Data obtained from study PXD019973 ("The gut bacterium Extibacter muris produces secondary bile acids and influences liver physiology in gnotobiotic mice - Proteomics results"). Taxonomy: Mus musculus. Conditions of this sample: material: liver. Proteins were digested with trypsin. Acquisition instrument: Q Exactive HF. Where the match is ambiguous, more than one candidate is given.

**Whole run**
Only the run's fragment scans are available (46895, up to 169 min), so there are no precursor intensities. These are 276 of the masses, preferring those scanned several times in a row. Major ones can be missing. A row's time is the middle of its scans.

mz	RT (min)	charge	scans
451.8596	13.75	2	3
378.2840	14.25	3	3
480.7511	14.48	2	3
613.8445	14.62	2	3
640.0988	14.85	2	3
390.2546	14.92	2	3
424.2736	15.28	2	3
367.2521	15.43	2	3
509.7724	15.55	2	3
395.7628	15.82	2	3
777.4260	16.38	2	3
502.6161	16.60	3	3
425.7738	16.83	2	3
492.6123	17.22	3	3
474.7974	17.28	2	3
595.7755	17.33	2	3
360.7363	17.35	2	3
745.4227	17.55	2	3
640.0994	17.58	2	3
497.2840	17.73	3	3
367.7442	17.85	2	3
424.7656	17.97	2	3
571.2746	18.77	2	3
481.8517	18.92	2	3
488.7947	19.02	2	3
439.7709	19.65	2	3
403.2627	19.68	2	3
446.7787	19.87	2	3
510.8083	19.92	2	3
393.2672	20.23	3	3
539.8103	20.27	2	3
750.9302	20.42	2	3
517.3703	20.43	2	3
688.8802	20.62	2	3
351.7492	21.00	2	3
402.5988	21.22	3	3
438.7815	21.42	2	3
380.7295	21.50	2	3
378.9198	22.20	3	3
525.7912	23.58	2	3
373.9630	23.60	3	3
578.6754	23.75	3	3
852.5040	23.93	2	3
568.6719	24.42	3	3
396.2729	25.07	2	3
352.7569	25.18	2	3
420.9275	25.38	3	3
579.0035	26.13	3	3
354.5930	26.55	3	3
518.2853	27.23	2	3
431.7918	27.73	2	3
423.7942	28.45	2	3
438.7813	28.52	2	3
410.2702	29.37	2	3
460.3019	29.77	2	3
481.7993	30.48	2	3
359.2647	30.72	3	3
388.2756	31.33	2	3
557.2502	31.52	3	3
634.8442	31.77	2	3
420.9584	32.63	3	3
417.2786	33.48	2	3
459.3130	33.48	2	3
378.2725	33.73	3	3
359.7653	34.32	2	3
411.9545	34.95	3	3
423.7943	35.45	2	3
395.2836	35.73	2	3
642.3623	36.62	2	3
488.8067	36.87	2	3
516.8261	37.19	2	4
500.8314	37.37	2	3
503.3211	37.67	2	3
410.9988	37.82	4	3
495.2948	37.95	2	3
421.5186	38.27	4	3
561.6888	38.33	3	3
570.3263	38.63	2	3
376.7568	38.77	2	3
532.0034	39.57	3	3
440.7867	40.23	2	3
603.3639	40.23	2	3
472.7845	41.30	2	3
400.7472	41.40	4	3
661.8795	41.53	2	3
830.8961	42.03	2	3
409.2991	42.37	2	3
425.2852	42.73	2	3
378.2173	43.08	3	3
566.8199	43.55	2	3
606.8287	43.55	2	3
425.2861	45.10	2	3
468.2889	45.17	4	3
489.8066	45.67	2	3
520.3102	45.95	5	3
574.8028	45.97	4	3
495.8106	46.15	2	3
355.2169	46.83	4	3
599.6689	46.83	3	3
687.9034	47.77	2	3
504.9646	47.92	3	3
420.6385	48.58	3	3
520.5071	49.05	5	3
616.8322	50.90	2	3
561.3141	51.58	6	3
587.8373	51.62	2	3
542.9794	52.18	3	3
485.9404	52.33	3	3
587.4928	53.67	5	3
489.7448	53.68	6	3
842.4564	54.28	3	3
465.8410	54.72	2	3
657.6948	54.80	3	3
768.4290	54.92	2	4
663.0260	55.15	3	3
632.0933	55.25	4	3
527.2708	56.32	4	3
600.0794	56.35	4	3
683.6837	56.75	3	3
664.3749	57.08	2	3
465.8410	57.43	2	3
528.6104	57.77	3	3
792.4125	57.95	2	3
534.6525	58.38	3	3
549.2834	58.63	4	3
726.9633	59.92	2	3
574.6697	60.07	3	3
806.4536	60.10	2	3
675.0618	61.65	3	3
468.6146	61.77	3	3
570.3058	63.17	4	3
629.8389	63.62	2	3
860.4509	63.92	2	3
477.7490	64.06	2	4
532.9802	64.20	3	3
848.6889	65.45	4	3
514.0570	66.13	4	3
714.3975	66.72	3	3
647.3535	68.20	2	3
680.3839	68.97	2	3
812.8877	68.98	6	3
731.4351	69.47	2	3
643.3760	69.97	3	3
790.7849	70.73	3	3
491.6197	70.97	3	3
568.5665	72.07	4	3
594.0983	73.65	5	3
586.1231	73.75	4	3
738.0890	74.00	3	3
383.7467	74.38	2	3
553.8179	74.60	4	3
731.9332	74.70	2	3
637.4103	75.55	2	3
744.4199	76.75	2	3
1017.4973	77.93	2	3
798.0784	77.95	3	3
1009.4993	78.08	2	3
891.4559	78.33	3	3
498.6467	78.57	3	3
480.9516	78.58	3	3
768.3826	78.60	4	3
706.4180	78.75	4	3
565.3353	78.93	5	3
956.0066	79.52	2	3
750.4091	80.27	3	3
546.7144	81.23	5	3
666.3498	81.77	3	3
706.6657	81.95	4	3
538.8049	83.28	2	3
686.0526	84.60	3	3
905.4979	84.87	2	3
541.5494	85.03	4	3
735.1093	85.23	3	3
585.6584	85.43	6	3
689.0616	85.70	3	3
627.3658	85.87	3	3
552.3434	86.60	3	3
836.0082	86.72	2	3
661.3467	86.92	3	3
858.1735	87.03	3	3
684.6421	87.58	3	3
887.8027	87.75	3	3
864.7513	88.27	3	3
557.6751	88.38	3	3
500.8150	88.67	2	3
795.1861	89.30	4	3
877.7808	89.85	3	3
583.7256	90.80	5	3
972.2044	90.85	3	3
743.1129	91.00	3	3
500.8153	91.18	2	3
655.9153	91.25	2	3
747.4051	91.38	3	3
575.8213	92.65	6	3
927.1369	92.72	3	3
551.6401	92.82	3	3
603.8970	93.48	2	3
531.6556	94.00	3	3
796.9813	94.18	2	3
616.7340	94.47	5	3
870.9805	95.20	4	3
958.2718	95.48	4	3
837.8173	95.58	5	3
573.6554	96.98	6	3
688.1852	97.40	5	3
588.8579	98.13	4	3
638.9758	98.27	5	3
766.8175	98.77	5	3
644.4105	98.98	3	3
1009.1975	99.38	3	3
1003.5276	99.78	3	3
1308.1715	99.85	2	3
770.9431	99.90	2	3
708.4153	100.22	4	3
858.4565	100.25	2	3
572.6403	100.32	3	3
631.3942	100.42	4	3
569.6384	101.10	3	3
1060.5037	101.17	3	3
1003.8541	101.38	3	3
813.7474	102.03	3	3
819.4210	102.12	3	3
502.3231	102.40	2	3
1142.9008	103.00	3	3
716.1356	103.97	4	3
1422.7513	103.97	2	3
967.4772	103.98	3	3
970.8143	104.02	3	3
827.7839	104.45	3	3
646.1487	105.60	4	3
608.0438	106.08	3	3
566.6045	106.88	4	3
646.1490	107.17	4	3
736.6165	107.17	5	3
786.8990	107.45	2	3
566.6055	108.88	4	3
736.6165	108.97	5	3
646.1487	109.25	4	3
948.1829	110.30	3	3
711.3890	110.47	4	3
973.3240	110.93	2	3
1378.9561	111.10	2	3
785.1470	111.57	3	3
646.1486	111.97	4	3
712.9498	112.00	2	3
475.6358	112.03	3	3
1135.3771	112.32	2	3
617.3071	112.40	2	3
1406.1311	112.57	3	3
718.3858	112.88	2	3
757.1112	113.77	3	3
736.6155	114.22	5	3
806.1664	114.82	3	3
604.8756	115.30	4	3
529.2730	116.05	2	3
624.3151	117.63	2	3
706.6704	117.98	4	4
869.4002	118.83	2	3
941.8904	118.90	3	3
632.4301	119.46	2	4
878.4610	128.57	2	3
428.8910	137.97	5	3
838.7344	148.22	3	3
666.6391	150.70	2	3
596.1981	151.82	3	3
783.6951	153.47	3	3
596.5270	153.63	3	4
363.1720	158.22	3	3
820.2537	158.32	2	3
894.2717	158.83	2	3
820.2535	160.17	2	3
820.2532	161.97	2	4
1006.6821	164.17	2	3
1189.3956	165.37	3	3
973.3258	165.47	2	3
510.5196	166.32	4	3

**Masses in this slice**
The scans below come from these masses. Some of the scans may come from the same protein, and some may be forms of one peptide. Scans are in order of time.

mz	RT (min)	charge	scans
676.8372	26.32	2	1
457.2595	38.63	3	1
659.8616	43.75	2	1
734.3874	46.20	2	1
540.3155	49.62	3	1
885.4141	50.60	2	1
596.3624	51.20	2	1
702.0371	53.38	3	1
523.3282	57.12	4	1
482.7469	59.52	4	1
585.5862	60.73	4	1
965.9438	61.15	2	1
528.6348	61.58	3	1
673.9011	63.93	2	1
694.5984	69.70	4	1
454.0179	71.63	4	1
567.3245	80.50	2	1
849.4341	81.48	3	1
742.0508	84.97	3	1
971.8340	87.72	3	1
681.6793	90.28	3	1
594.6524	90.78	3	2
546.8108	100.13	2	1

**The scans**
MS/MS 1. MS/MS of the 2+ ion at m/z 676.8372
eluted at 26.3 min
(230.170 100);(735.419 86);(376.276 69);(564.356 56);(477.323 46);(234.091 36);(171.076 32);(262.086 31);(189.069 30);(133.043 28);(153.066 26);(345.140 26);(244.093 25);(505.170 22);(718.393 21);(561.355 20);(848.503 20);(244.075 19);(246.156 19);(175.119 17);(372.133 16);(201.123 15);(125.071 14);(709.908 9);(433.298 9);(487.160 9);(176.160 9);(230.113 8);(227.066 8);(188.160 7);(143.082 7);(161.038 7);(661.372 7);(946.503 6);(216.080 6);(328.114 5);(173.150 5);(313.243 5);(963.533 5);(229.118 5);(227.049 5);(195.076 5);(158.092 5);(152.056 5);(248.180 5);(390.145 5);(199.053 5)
Best candidate: C[Carbamidomethyl]TQDLGNSTK[TMT6plex]
Assignment confidence: 0.99
Source protein: Talin-1 (Tln1, P26039)
Fragment assignments: 133.043 (a1), 201.123 (internal-DL-CO), 229.118 (internal-DL), 230.113 (internal-TQ), 230.170 (cleaved tag), 234.091 (a2), 244.075 (b2-H2O), 244.093 (internal-QD), 262.086 (b2), 345.140 (internal-TQD), 372.133 (b3-H2O), 376.276 (y1), 390.145 (b3), 477.323 (y2), 487.160 (b4-H2O), 505.170 (b4), 564.356 (y3), 661.372 (y4-NH3), 718.393 (y5-NH3), 735.419 (y5), 848.503 (y6), 946.503 (y7-NH3), 963.533 (y7)

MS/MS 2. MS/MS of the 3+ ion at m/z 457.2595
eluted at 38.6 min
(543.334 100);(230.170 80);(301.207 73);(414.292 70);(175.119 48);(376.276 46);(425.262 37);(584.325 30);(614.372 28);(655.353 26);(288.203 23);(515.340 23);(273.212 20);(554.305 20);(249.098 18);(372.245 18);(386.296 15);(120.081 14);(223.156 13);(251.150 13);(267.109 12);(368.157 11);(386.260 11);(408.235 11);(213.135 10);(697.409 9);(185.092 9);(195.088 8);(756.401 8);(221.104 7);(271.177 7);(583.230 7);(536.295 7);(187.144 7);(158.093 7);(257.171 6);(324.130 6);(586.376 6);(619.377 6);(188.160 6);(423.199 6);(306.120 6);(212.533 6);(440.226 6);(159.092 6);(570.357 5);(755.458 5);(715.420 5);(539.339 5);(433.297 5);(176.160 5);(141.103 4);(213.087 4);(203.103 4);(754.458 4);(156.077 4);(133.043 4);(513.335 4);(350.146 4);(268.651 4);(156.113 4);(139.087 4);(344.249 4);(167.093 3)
Best candidate: [TMT6plex]-ALEATTEHIR
Assignment confidence: 0.99
Source protein: Talin-1 (Tln1, P26039)
Fragment assignments: 158.093 (y1-NH3), 175.119 (y1), 185.092 (internal-TT-H2O), 203.103 (internal-TT), 213.135 (y3^2), 223.156 (internal-HI-CO), 230.170 (cleaved tag), 249.098 (internal-EH-H2O), 251.150 (internal-HI), 267.109 (internal-EH), 268.651 (y4-H2O^2), 271.177 (y2-NH3), 273.212 (a1), 288.203 (y2), 301.207 (b1), 350.146 (internal-TEH-H2O), 368.157 (internal-TEH), 386.296 (a2), 408.235 (y3-NH3), 414.292 (b2), 425.262 (y3), 515.340 (a3), 536.295 (y4-H2O), 543.334 (b3), 554.305 (y4), 586.376 (a4), 614.372 (b4), 655.353 (y5), 697.409 (b5-H2O), 715.420 (b5), 756.401 (y6)

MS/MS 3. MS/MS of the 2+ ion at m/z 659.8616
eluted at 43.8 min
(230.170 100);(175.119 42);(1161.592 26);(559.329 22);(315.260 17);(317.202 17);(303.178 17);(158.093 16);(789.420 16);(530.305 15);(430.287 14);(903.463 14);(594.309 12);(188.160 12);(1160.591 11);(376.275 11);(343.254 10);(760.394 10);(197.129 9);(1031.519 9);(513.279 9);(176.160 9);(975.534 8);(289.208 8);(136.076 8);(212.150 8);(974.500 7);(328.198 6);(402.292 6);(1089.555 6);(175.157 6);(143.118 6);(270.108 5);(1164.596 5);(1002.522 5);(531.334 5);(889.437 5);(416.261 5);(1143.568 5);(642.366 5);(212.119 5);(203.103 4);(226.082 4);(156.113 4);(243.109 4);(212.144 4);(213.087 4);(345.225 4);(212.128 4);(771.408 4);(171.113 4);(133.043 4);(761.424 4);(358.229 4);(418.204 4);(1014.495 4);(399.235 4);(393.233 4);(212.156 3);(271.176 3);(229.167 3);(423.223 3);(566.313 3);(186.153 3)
Best candidate: [TMT6plex]-SLETENAGLR
Assignment confidence: 0.99
Source protein: Prelamin-A/C (Lmna, P48678)
Fragment assignments: 143.118 (internal-GL-CO), 158.093 (y1-NH3), 171.113 (internal-GL), 175.119 (y1), 230.170 (cleaved tag), 243.109 (internal-NAG), 271.176 (y2-NH3), 289.208 (a1), 317.202 (b1), 328.198 (y3-NH3), 345.225 (y3), 399.235 (y4-NH3), 402.292 (a2), 416.261 (y4), 430.287 (b2), 513.279 (y5-NH3), 530.305 (y5), 531.334 (a3), 559.329 (b3), 642.366 (b4-H2O), 760.394 (y7), 761.424 (a5), 771.408 (b5-H2O), 789.420 (b5), 889.437 (y8), 903.463 (b6), 974.500 (b7), 1002.522 (y9), 1014.495 (b8-NH3), 1031.519 (b8)

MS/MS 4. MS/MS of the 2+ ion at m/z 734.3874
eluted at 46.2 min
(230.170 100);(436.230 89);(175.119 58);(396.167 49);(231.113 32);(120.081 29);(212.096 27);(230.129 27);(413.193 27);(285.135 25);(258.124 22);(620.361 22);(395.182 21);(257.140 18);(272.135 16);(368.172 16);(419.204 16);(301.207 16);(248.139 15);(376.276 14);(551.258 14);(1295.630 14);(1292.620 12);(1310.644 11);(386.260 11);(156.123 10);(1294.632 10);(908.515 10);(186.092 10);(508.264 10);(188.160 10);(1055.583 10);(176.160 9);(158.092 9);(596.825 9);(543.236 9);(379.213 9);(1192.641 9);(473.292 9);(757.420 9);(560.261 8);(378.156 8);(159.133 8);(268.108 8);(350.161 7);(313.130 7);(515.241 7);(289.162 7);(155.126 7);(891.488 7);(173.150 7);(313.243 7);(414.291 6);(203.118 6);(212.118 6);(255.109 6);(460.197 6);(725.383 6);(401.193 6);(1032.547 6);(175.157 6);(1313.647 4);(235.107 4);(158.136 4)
Best candidate: QFHFK[TMT6plex]DFNR
Assignment confidence: 0.99
Source protein: Pterin-4-alpha-carbinolamine dehydratase (Pcbd1, P61458)
Fragment assignments: 120.081 (imm(F)), 158.092 (y1-NH3), 175.119 (y1), 230.170 (cleaved tag), 248.139 (a2), 257.140 (internal-FH-CO), 258.124 (b2-H2O), 272.135 (y2-NH3), 285.135 (internal-FH), 289.162 (y2), 395.182 (b3-H2O), 396.167 (b3-NH3), 413.193 (b3), 419.204 (y3-NH3), 436.230 (y3), 473.292 (internal-K[TMT6plex]D), 508.264 (b6-NH3^2), 543.236 (b4-NH3), 551.258 (y4), 560.261 (b4), 596.825 (y7^2), 620.361 (internal-FK[TMT6plex]D), 725.383 (prec-H2O^2), 757.420 (internal-HFK[TMT6plex]D), 891.488 (y5-NH3), 908.515 (y5), 1032.547 (b6), 1055.583 (y6), 1192.641 (y7)

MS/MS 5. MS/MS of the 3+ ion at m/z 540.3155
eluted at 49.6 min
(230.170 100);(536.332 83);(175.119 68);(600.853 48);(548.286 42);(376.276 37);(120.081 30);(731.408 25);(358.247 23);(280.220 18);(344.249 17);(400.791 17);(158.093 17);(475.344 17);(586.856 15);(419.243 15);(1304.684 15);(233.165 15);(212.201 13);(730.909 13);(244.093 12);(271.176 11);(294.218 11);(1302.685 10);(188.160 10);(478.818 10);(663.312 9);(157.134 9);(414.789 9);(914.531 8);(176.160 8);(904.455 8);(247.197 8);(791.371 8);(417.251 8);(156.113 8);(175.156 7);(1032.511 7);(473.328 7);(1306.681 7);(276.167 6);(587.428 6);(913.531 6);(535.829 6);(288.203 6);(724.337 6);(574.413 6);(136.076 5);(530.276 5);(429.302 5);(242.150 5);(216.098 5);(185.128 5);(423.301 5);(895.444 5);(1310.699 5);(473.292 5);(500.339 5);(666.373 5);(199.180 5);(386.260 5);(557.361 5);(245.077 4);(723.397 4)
Best candidate: [TMT6plex]-K[TMT6plex]QLQDEMLR
Assignment confidence: 0.99
Source protein: Prelamin-A/C (Lmna, P48678)
Fragment assignments: 158.093 (y1-NH3), 175.119 (y1), 216.098 (internal-QD-CO), 230.170 (cleaved tag), 242.150 (internal-QL), 244.093 (internal-QD), 245.077 (internal-DE), 271.176 (y2-NH3), 288.203 (y2), 294.218 (b1^2), 358.247 (b2^2), 414.789 (b3^2), 419.243 (y3), 478.818 (b4^2), 530.276 (y4-H2O), 536.332 (b5^2), 548.286 (y4), 587.428 (b1), 600.853 (b6^2), 663.312 (y5), 666.373 (b7^2), 791.371 (y6), 904.455 (y7), 1032.511 (y8)

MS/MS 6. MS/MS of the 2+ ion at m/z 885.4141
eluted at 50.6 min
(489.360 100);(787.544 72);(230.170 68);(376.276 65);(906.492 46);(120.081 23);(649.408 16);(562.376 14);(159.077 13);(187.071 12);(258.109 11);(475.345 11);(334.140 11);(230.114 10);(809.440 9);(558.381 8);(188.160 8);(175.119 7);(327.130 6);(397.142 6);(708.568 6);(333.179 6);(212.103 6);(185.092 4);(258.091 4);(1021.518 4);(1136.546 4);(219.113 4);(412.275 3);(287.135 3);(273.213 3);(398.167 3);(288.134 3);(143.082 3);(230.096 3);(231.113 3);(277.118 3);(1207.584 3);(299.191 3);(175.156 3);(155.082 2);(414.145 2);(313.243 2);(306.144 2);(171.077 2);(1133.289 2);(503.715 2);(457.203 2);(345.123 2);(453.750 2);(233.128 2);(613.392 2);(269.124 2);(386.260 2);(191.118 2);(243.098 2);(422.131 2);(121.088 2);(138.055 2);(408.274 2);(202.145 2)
Best candidate: SAAGEFADDPC[Carbamidomethyl]SSVK[TMT6plex]
Assignment confidence: 0.99
Source protein: Catenin alpha-1 (Ctnna1, P26231)
Fragment assignments: 120.081 (imm(F)), 159.077 (b2), 212.103 (b3-H2O), 230.114 (b3), 230.170 (cleaved tag), 258.109 (internal-AGE), 269.124 (b4-H2O), 287.135 (b4), 334.140 (internal-GEF), 345.123 (internal-PC[Carbamidomethyl]S), 376.276 (y1), 398.167 (b5-H2O), 475.345 (y2), 562.376 (y3), 649.408 (y4), 809.440 (y5), 906.492 (y6), 1021.518 (y7), 1136.546 (y8), 1207.584 (y9)

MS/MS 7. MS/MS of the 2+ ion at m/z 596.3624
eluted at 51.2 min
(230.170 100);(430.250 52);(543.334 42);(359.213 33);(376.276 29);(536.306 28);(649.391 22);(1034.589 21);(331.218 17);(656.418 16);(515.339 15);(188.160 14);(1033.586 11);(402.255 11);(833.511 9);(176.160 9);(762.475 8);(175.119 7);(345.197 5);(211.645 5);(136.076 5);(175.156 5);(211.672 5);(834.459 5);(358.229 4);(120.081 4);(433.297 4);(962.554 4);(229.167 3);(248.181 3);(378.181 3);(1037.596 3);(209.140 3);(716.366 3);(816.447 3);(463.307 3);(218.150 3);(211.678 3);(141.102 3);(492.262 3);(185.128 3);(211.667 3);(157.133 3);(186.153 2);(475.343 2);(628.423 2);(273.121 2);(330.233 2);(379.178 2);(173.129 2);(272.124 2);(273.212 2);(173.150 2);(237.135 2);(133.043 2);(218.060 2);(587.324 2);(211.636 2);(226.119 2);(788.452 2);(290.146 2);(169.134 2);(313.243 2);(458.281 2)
Best candidate: [TMT6plex]-EAIAAMK[TMT6plex]
Assignment confidence: 0.75
Source protein: Tubulin alpha chain-like 3 (Tubal3, Q3UX10), if the peptide is right
Fragment assignments: 157.133 (internal-AI-CO), 185.128 (internal-AI), 230.170 (cleaved tag), 331.218 (a1), 359.213 (b1), 376.276 (y1), 402.255 (a2), 430.250 (b2), 515.339 (a3), 543.334 (b3), 649.391 (y4), 762.475 (y5), 788.452 (a6), 816.447 (b6), 833.511 (y6)

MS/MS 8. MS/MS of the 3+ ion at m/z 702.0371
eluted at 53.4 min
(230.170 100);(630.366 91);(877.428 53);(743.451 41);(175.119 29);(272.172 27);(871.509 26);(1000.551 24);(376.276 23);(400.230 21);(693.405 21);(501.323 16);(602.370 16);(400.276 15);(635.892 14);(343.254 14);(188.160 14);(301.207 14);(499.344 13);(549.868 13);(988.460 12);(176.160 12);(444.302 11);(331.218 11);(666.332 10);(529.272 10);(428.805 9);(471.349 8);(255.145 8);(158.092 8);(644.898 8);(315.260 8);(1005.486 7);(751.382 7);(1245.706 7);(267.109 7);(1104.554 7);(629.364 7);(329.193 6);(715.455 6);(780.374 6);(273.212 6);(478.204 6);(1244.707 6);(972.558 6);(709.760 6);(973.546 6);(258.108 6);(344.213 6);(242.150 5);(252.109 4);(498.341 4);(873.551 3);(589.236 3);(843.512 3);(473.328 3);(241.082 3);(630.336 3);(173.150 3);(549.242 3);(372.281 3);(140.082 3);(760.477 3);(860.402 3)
Best candidate: [TMT6plex]-LTGELQEVQPNHEAGPR
Assignment confidence: 0.99
Source protein: Golgi integral membrane protein 4 (Golim4, Q8BXA1)
Fragment assignments: 158.092 (y1-NH3), 175.119 (y1), 230.170 (cleaved tag), 242.150 (internal-LQ), 252.109 (internal-NH), 255.145 (y2-NH3), 258.108 (internal-QE), 267.109 (internal-HE), 272.172 (y2), 315.260 (a1), 329.193 (y3), 343.254 (b1), 400.230 (y4), 444.302 (b2), 473.328 (a3), 478.204 (internal-PNHE), 501.323 (b3), 529.272 (y5), 549.242 (internal-PNHEA), 602.370 (a4), 630.366 (b4), 666.332 (y6), 715.455 (a5), 743.451 (b5), 780.374 (y7), 843.512 (a6), 860.402 (y8-NH3), 871.509 (b6), 877.428 (y8), 972.558 (a7), 988.460 (y9-NH3), 1000.551 (b7), 1005.486 (y9), 1104.554 (y10)

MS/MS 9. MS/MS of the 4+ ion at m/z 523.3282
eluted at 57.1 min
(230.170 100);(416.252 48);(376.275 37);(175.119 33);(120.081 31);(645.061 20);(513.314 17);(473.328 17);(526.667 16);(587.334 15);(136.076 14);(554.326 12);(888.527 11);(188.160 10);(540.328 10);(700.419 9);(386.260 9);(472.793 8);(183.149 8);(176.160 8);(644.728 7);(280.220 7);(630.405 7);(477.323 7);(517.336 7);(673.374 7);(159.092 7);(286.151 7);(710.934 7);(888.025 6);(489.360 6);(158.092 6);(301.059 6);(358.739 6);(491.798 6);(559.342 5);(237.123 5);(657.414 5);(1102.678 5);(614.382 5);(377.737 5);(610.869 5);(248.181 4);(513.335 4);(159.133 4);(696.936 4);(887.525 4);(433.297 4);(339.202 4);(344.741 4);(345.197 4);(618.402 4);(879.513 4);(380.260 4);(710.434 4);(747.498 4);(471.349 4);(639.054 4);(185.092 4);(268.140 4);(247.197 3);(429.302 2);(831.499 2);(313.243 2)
Best candidate: [TMT6plex]-K[TMT6plex]EDLYLK[TMT6plex]PIQR
Assignment confidence: 0.99
Source protein: Elongation factor 2 (Eef2, P58252)
Fragment assignments: 136.076 (imm(Y)), 158.092 (y1-NH3), 175.119 (y1), 230.170 (cleaved tag), 286.151 (y2-NH3), 339.202 (internal-PIQ), 358.739 (b2^2), 416.252 (b3^2), 472.793 (b4^2), 513.314 (y4), 526.667 (b7^3), 554.326 (b5^2), 610.869 (b6^2), 630.405 (y8^2), 747.498 (internal-LYLK[TMT6plex]), 831.499 (b3)

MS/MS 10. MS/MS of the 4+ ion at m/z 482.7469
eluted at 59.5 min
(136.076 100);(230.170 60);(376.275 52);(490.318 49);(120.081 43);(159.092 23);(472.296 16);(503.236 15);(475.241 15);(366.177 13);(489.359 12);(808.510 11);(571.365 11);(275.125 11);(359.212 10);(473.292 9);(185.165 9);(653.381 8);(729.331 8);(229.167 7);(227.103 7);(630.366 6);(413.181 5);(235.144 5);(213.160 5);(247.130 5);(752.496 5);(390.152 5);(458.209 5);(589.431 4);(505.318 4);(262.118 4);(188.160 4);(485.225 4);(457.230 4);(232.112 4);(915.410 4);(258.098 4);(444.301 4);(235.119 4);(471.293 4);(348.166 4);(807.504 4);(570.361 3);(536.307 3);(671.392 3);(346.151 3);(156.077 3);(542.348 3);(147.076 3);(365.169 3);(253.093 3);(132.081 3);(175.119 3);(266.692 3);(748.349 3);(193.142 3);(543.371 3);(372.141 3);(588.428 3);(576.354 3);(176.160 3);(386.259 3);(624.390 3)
Best candidate: LDHHPEWFNVYNK[TMT6plex]
Assignment confidence: 0.99
Source protein: Pterin-4-alpha-carbinolamine dehydratase (Pcbd1, P61458)
Fragment assignments: 120.081 (imm(F)), 136.076 (imm(Y)), 159.092 (imm(W)), 227.103 (internal-PE), 230.170 (cleaved tag), 235.119 (internal-HP), 247.130 (internal-HH-CO), 253.093 (internal-DH), 262.118 (internal-FN), 275.125 (internal-HH), 348.166 (b3-H2O), 365.169 (b6^2), 366.177 (b3), 376.275 (y1), 390.152 (internal-DHH), 413.181 (internal-PEW), 458.209 (b7^2), 473.292 (y2-NH3), 475.241 (a4), 485.225 (b4-H2O), 490.318 (y2), 503.236 (b4), 653.381 (y3), 729.331 (b6), 915.410 (b7)

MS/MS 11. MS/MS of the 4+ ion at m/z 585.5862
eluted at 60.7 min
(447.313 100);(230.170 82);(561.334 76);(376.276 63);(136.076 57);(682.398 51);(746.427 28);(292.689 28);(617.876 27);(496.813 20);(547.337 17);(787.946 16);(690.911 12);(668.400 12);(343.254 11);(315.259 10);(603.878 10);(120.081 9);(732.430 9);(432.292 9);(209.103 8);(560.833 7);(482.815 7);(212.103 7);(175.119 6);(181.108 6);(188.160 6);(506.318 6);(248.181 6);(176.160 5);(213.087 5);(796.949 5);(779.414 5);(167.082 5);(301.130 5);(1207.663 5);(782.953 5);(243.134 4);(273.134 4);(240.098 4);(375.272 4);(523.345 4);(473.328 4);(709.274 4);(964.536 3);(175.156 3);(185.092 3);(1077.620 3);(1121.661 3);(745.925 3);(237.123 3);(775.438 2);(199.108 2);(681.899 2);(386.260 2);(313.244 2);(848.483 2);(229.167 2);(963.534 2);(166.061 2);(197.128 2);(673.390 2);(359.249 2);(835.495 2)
Best candidate: [TMT6plex]-LYK[TMT6plex]EELEQTYHAK[TMT6plex]
Assignment confidence: 0.99
Source protein: Lamin-B1 (Lmnb1, P14733)
Fragment assignments: 136.076 (imm(Y)), 181.108 (internal-HA-CO), 209.103 (internal-HA), 230.170 (cleaved tag), 243.134 (internal-EL), 273.134 (internal-YH-CO), 292.689 (y3^2), 301.130 (internal-YH), 315.259 (a1), 343.254 (b1), 359.249 (y1-NH3), 376.276 (y1), 432.292 (b3^2), 447.313 (y2), 496.813 (b4^2), 506.318 (b2), 561.334 (b5^2), 617.876 (b6^2), 673.390 (b7-H2O^2), 682.398 (b7^2), 746.427 (b8^2), 779.414 (internal-YK[TMT6plex]EE), 787.946 (b9-H2O^2), 796.949 (b9^2), 848.483 (y5), 1121.661 (b5)

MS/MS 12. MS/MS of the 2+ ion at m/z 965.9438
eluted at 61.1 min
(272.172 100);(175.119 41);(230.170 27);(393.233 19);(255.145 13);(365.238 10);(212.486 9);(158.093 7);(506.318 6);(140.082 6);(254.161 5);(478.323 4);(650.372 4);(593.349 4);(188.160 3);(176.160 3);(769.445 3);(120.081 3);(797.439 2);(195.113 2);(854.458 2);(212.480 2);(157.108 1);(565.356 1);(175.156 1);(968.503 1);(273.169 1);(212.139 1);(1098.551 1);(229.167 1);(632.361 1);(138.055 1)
Best candidate: [TMT6plex]-YISGFGNEC[Carbamidomethyl]ASEDPR
Assignment confidence: 0.99
Source protein: Homogentisate 1,2-dioxygenase (Hgd, O09173)
Fragment assignments: 120.081 (imm(F)), 157.108 (y1-H2O), 158.093 (y1-NH3), 175.119 (y1), 230.170 (cleaved tag), 254.161 (y2-H2O), 255.145 (y2-NH3), 272.172 (y2), 365.238 (a1), 393.233 (b1), 478.323 (a2), 506.318 (b2), 565.356 (a3), 593.349 (b3), 632.361 (b4-H2O), 650.372 (b4), 769.445 (a5), 797.439 (b5), 854.458 (b6), 968.503 (b7)

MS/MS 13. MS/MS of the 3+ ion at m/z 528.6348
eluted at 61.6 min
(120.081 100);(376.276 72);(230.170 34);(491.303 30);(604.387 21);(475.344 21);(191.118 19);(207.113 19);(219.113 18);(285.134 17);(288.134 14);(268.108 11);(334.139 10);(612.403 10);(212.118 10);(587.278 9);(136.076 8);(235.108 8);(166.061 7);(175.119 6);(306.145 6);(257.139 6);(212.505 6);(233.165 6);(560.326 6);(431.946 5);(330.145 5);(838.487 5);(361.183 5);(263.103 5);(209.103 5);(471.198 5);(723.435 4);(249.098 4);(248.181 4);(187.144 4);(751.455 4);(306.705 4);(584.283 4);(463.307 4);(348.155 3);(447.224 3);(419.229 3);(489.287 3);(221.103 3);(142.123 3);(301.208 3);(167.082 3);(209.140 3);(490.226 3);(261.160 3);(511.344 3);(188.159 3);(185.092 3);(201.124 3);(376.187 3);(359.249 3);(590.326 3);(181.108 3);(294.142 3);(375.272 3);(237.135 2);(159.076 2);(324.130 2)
Best candidate: FHADFLLQHVK[TMT6plex]
Assignment confidence: 0.99
Source protein: Serine hydrolase BPHL (Bphl, Q8R164)
Fragment assignments: 120.081 (imm(F)), 230.170 (cleaved tag), 257.139 (a2), 285.134 (b2), 306.705 (y3^2), 324.130 (internal-HAD), 334.139 (internal-ADF), 359.249 (y1-NH3), 376.187 (internal-DFL), 376.276 (y1), 447.224 (internal-ADFL), 471.198 (b4), 475.344 (y2), 612.403 (y3), 723.435 (y4-NH3)

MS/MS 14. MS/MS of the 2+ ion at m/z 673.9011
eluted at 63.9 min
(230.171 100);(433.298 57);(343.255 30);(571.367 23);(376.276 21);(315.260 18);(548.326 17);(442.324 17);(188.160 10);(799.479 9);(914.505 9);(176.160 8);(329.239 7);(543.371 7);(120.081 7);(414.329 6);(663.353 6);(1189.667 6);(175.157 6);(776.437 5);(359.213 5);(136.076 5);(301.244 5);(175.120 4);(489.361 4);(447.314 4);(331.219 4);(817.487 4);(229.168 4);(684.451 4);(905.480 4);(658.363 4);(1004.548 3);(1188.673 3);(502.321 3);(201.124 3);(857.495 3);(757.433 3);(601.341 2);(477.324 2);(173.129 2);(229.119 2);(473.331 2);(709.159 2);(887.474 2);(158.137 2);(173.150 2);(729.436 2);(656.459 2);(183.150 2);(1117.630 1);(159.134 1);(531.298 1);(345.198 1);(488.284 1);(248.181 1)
Best candidate: [TMT6plex]-LVEIDN[Deamidated]GK[TMT6plex]
Assignment confidence: 0.99
Source protein: Prelamin-A/C (Lmna, P48678)
Fragment assignments: 201.124 (internal-VE-CO), 229.119 (internal-VE), 230.171 (cleaved tag), 315.260 (a1), 343.255 (b1), 376.276 (y1), 414.329 (a2), 433.298 (y2), 442.324 (b2), 531.298 (y3-NH3), 543.371 (a3), 548.326 (y3), 571.367 (b3), 656.459 (a4), 663.353 (y4), 684.451 (b4), 776.437 (y5), 799.479 (b5), 887.474 (y6-H2O), 905.480 (y6), 914.505 (b6), 1004.548 (y7)

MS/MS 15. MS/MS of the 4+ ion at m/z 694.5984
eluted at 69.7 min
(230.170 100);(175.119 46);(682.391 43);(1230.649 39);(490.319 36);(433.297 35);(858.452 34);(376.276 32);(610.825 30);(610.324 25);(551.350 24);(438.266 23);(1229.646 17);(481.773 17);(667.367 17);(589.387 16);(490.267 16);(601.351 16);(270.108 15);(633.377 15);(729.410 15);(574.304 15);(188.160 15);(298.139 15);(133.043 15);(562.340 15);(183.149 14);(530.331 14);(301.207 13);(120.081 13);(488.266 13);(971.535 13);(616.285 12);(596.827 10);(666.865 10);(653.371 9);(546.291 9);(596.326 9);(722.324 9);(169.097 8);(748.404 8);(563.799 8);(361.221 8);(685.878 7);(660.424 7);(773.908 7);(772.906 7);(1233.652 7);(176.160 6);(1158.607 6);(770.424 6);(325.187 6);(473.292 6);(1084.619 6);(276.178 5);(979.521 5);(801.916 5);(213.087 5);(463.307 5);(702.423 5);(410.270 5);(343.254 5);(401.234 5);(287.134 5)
Best candidate: [TMT6plex]-AHIMPAEFSSC[Carbamidomethyl]PLNSDEAVNK[TMT6plex]
Assignment confidence: 0.99
Source protein: Ester hydrolase C11orf54 homolog (Q91V76)
Fragment assignments: 120.081 (imm(F)), 133.043 (imm(C(cam))), 230.170 (cleaved tag), 276.178 (b3^2), 298.139 (internal-PAE), 301.207 (b1), 325.187 (internal-PLN), 376.276 (y1), 410.270 (a2), 438.266 (b2), 473.292 (y2-NH3), 490.267 (b7^2), 490.319 (y2), 551.350 (b3), 563.799 (b8^2), 589.387 (y3), 660.424 (y4), 682.391 (b4), 979.521 (b7)

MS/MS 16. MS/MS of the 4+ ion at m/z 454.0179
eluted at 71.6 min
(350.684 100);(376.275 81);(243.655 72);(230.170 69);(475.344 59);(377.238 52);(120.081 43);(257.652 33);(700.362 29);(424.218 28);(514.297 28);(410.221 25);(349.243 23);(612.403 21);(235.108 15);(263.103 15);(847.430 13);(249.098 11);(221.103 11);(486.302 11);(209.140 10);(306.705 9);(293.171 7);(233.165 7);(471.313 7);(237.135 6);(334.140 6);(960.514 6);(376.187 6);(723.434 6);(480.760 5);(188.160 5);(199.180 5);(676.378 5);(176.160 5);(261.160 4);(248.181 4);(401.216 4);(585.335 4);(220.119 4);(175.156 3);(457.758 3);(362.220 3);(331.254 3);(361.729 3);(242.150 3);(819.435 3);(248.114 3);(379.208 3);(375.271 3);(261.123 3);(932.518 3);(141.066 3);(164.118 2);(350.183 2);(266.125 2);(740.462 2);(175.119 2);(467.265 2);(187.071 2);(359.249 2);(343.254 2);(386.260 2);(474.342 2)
Against scan 13, this peptide measures about 229.16 Da heavier. Shared peaks include scan 13's y1, y2, y3 and y3^2. Moved by the same mass: that scan's b2 to 514.297, b4 to 700.362.
Best candidate: [TMT6plex]-FHADFLLQHVK[TMT6plex]
Assignment confidence: 0.99
Source protein: Serine hydrolase BPHL (Bphl, Q8R164)
Fragment assignments: 120.081 (imm(F)), 187.071 (internal-AD), 209.140 (internal-HV-CO), 230.170 (cleaved tag), 233.165 (internal-FL-CO), 235.108 (internal-DF-CO), 237.135 (internal-HV), 242.150 (internal-LQ), 257.652 (b2^2), 261.160 (internal-FL), 263.103 (internal-DF), 266.125 (internal-QH), 293.171 (b3^2), 306.705 (y3^2), 334.140 (internal-ADF), 349.243 (a1), 350.684 (b4^2), 359.249 (y1-NH3), 362.220 (y4-NH3^2), 376.187 (internal-DFL), 376.275 (y1), 377.238 (b1), 379.208 (internal-LQH), 424.218 (b5^2), 475.344 (y2), 480.760 (b6^2), 486.302 (a2), 514.297 (b2), 585.335 (b3), 612.403 (y3), 700.362 (b4), 723.434 (y4-NH3), 740.462 (y4), 819.435 (a5), 847.430 (b5), 932.518 (a6), 960.514 (b6)

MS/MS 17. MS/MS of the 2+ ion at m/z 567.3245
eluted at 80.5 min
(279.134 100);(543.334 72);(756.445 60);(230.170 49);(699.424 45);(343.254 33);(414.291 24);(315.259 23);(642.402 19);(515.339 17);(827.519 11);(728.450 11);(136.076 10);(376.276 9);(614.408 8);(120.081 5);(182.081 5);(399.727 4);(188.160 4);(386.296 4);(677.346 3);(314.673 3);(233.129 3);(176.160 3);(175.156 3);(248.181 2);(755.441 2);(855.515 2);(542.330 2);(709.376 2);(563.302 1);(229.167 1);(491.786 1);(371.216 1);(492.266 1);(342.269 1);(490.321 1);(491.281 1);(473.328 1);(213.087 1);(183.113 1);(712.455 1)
Best candidate: [TMT6plex]-IAEVGGVPY
Assignment confidence: 0.99
Source protein: Ester hydrolase C11orf54 homolog (Q91V76)
Fragment assignments: 136.076 (imm(Y)), 182.081 (y1), 230.170 (cleaved tag), 279.134 (y2), 315.259 (a1), 343.254 (b1), 386.296 (a2), 414.291 (b2), 515.339 (a3), 543.334 (b3), 614.408 (a4), 642.402 (b4), 699.424 (b5), 728.450 (a6), 756.445 (b6), 827.519 (a7), 855.515 (b7)

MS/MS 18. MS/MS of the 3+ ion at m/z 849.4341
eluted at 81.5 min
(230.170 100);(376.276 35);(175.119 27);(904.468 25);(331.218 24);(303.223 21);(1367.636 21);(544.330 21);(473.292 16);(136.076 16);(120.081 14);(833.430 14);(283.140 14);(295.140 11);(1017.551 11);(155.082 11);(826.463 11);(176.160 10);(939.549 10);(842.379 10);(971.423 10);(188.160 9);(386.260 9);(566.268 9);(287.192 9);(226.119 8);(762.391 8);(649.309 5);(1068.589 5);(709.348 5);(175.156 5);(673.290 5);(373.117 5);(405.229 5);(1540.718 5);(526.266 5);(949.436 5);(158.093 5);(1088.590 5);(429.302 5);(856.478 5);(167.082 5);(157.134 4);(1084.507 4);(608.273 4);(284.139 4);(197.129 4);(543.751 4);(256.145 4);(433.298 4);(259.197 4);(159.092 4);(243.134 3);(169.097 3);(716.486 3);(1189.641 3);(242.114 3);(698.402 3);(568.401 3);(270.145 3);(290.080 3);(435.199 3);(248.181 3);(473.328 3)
Best candidate: DK[TMT6plex]APGQLEC[Carbamidomethyl]ETAIAALNSC[Carbamidomethyl]LR
Assignment confidence: 0.99
Source protein: Talin-1 (Tln1, P26039)
Fragment assignments: 158.093 (y1-NH3), 175.119 (y1), 226.119 (internal-APG), 230.170 (cleaved tag), 283.140 (internal-PGQ), 473.292 (b2), 544.330 (b3), 649.309 (y5), 698.402 (b5), 762.391 (y6), 826.463 (b6), 833.430 (y7), 904.468 (y8), 939.549 (b7), 1017.551 (y9), 1068.589 (b8), 1088.590 (y10), 1189.641 (y11)

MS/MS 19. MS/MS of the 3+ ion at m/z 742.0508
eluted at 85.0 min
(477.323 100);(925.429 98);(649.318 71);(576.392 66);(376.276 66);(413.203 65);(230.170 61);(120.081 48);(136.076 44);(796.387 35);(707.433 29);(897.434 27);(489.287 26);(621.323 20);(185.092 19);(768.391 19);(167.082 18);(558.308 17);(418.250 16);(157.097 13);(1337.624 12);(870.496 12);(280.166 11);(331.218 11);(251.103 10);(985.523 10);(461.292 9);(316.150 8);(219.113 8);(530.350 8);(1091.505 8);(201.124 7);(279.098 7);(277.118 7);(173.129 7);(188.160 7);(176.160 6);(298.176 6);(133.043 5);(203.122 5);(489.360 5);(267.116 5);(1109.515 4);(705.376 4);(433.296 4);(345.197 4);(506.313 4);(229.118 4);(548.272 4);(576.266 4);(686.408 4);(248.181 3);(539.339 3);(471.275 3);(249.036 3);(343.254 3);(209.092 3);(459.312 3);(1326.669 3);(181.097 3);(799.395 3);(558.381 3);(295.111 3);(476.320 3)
Best candidate: unknown

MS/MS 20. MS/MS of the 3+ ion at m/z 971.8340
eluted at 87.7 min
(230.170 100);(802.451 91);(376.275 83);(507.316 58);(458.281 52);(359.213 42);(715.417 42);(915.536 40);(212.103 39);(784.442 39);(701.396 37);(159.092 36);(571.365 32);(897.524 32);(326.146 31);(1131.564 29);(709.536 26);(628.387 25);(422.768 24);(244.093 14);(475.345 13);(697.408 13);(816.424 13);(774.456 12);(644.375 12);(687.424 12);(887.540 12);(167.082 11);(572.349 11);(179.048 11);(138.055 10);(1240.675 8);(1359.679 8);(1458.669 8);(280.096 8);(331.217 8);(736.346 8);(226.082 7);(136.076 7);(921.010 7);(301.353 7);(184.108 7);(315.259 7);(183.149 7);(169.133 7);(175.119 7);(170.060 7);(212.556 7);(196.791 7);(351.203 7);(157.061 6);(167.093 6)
Best candidate: [TMT6plex]-EVLGSSLPNNWQDISLDDGHMK[TMT6plex]
Assignment confidence: 0.99
Source protein: Large ribosomal subunit protein mL50 (Mrpl50, Q8VDT9)
Fragment assignments: 159.092 (imm(W)), 184.108 (internal-PN-CO), 212.103 (internal-PN), 230.170 (cleaved tag), 244.093 (internal-QD), 326.146 (internal-PNN), 331.217 (a1), 351.203 (y4^2), 359.213 (b1), 376.275 (y1), 458.281 (b2), 507.316 (y2), 571.365 (b3), 628.387 (b4), 644.375 (y3), 687.424 (a5), 697.408 (b5-H2O), 701.396 (y4), 715.417 (b5), 774.456 (a6), 784.442 (b6-H2O), 802.451 (b6), 816.424 (y5), 887.540 (a7), 897.524 (b7-H2O), 915.536 (b7), 1131.564 (y8), 1240.675 (b10), 1359.679 (y10)

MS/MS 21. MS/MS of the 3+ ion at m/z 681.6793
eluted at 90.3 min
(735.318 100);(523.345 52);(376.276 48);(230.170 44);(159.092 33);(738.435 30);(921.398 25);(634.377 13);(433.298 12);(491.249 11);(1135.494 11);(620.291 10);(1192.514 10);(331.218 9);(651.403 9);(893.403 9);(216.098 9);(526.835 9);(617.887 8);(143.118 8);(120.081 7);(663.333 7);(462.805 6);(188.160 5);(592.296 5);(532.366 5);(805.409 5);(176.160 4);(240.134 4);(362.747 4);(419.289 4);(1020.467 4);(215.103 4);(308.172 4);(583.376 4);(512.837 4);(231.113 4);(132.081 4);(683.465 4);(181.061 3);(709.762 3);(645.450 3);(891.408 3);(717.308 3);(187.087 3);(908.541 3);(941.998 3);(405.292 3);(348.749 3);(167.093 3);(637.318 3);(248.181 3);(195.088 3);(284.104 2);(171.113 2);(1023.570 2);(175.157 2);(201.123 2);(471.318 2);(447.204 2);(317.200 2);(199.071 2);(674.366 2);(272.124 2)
Best candidate: [TMT6plex]-TC[Carbamidomethyl]EDWVDGISQFK[TMT6plex]
Assignment confidence: 0.99
Source protein: Serine hydrolase BPHL (Bphl, Q8R164)
Fragment assignments: 120.081 (imm(F)), 143.118 (internal-GI-CO), 159.092 (imm(W)), 171.113 (internal-GI), 201.123 (internal-IS), 215.103 (internal-VD), 216.098 (internal-SQ), 230.170 (cleaved tag), 272.124 (internal-VDG), 331.218 (b1), 376.276 (y1), 491.249 (b2), 523.345 (y2), 592.296 (a3), 620.291 (b3), 634.377 (y3-NH3), 651.403 (y3), 717.308 (b4-H2O), 735.318 (b4), 738.435 (y4), 893.403 (a5), 908.541 (y6), 921.398 (b5), 1020.467 (b6), 1023.570 (y7), 1135.494 (b7), 1192.514 (b8)

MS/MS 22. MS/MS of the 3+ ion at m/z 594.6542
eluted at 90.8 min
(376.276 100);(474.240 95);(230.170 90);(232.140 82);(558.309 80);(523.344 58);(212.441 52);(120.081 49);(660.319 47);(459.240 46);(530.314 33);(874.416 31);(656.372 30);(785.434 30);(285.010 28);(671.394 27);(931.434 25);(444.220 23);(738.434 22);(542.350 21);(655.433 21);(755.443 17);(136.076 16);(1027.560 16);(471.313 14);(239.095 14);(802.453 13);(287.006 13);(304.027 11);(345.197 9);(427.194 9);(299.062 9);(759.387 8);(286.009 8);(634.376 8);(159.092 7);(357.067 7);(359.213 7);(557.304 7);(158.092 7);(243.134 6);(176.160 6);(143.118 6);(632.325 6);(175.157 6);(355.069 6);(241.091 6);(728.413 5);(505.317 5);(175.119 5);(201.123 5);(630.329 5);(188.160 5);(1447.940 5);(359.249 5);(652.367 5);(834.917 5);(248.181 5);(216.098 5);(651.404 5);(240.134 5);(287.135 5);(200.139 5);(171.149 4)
Against scan 21, the neutral mass is about 261.08 Da lighter. The peaks in common include scan 21's y1, y2, y3 and y4. Shifted by that mass: that scan's b3 to 359.213 (b1 here), b4 to 474.240 (b2 here), b5 to 660.319 (b3 here), b6 to 759.387 (b4 here), b7 to 874.416 (b5 here).
Best candidate: [TMT6plex]-EDWVDGISQFK[TMT6plex]
Assignment confidence: 0.99
Source protein: Serine hydrolase BPHL (Bphl, Q8R164)
Fragment assignments: 120.081 (imm(F)), 159.092 (imm(W)), 230.170 (cleaved tag), 359.213 (b1), 359.249 (y1-NH3), 376.276 (y1), 474.240 (b2), 523.344 (y2), 632.325 (a3), 634.376 (y3-NH3), 651.404 (y3), 660.319 (b3), 738.434 (y4), 759.387 (b4), 874.416 (b5), 931.434 (b6)

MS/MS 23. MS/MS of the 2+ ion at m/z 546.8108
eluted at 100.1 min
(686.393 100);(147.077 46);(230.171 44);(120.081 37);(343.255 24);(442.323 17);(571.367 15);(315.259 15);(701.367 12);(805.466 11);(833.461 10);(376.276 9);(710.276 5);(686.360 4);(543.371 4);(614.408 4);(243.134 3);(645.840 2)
Best candidate: [TMT6plex]-LVEDFLQ
Assignment confidence: 0.99
Source protein: Serine hydrolase BPHL (Bphl, Q8R164)
Fragment assignments: 120.081 (imm(F)), 147.077 (y1), 230.171 (cleaved tag), 243.134 (y2-NH3), 315.259 (a1), 343.255 (b1), 442.323 (b2), 543.371 (a3), 571.367 (b3), 686.393 (b4), 805.466 (a5), 833.461 (b5)

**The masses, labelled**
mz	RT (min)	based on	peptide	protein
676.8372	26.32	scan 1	C[Carbamidomethyl]TQDLGNSTK[TMT6plex]	Tln1
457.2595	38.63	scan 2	[TMT6plex]-ALEATTEHIR	Tln1
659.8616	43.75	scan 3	[TMT6plex]-SLETENAGLR	Lmna
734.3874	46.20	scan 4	QFHFK[TMT6plex]DFNR	Pcbd1
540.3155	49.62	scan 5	[TMT6plex]-K[TMT6plex]QLQDEMLR	Lmna
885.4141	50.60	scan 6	SAAGEFADDPC[Carbamidomethyl]SSVK[TMT6plex]	Ctnna1
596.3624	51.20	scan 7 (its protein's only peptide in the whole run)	[TMT6plex]-EAIAAMK[TMT6plex] (uncertain)	Tubal3, if the peptide is right (rests on one peptide)
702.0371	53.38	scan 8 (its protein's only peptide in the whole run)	[TMT6plex]-LTGELQEVQPNHEAGPR	Golim4 (rests on one peptide)
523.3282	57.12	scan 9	[TMT6plex]-K[TMT6plex]EDLYLK[TMT6plex]PIQR	Eef2
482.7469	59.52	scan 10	LDHHPEWFNVYNK[TMT6plex]	Pcbd1
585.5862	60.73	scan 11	[TMT6plex]-LYK[TMT6plex]EELEQTYHAK[TMT6plex]	Lmnb1
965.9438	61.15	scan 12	[TMT6plex]-YISGFGNEC[Carbamidomethyl]ASEDPR	Hgd
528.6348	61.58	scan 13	FHADFLLQHVK[TMT6plex]	Bphl
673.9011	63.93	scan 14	[TMT6plex]-LVEIDN[Deamidated]GK[TMT6plex]	Lmna
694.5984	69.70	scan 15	[TMT6plex]-AHIMPAEFSSC[Carbamidomethyl]PLNSDEAVNK[TMT6plex]	Ester hydrolase C11orf54 homolog (Q91V76)
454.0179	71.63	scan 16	[TMT6plex]-FHADFLLQHVK[TMT6plex]	Bphl
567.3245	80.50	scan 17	[TMT6plex]-IAEVGGVPY	Ester hydrolase C11orf54 homolog (Q91V76)
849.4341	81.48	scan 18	DK[TMT6plex]APGQLEC[Carbamidomethyl]ETAIAALNSC[Carbamidomethyl]LR	Tln1
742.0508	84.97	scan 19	unknown	-
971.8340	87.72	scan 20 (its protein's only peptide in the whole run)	[TMT6plex]-EVLGSSLPNNWQDISLDDGHMK[TMT6plex]	Mrpl50 (rests on one peptide)
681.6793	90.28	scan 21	[TMT6plex]-TC[Carbamidomethyl]EDWVDGISQFK[TMT6plex]	Bphl
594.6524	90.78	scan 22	[TMT6plex]-EDWVDGISQFK[TMT6plex]	Bphl
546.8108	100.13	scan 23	[TMT6plex]-LVEDFLQ	Bphl

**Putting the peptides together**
- Scans 1, 2 and 18: 3 peptides of Talin-1 (Tln1, P26039). These scans cover residues 1087-1096, 1653-1673 and 2145-2154 of its 2541 residues.
- Scans 3, 5 and 14: 3 peptides of Prelamin-A/C (Lmna, P48678). These scans cover residues 51-60, 181-189 and 226-233 of its 665 residues.
- Scans 4 and 10: 2 peptides of Pterin-4-alpha-carbinolamine dehydratase (Pcbd1, P61458). These scans cover residues 37-45 and 60-72 of its 104 residues.
- Scans 13, 16, 21, 22 and 23: 4 peptides of Serine hydrolase BPHL (Bphl, Q8R164). These scans cover residues 205-217, 250-260 and 285-291 of its 291 residues.
- Scans 15 and 17: 2 peptides of Ester hydrolase C11orf54 homolog (Q91V76). These scans cover residues 59-67 and 216-236 of its 315 residues.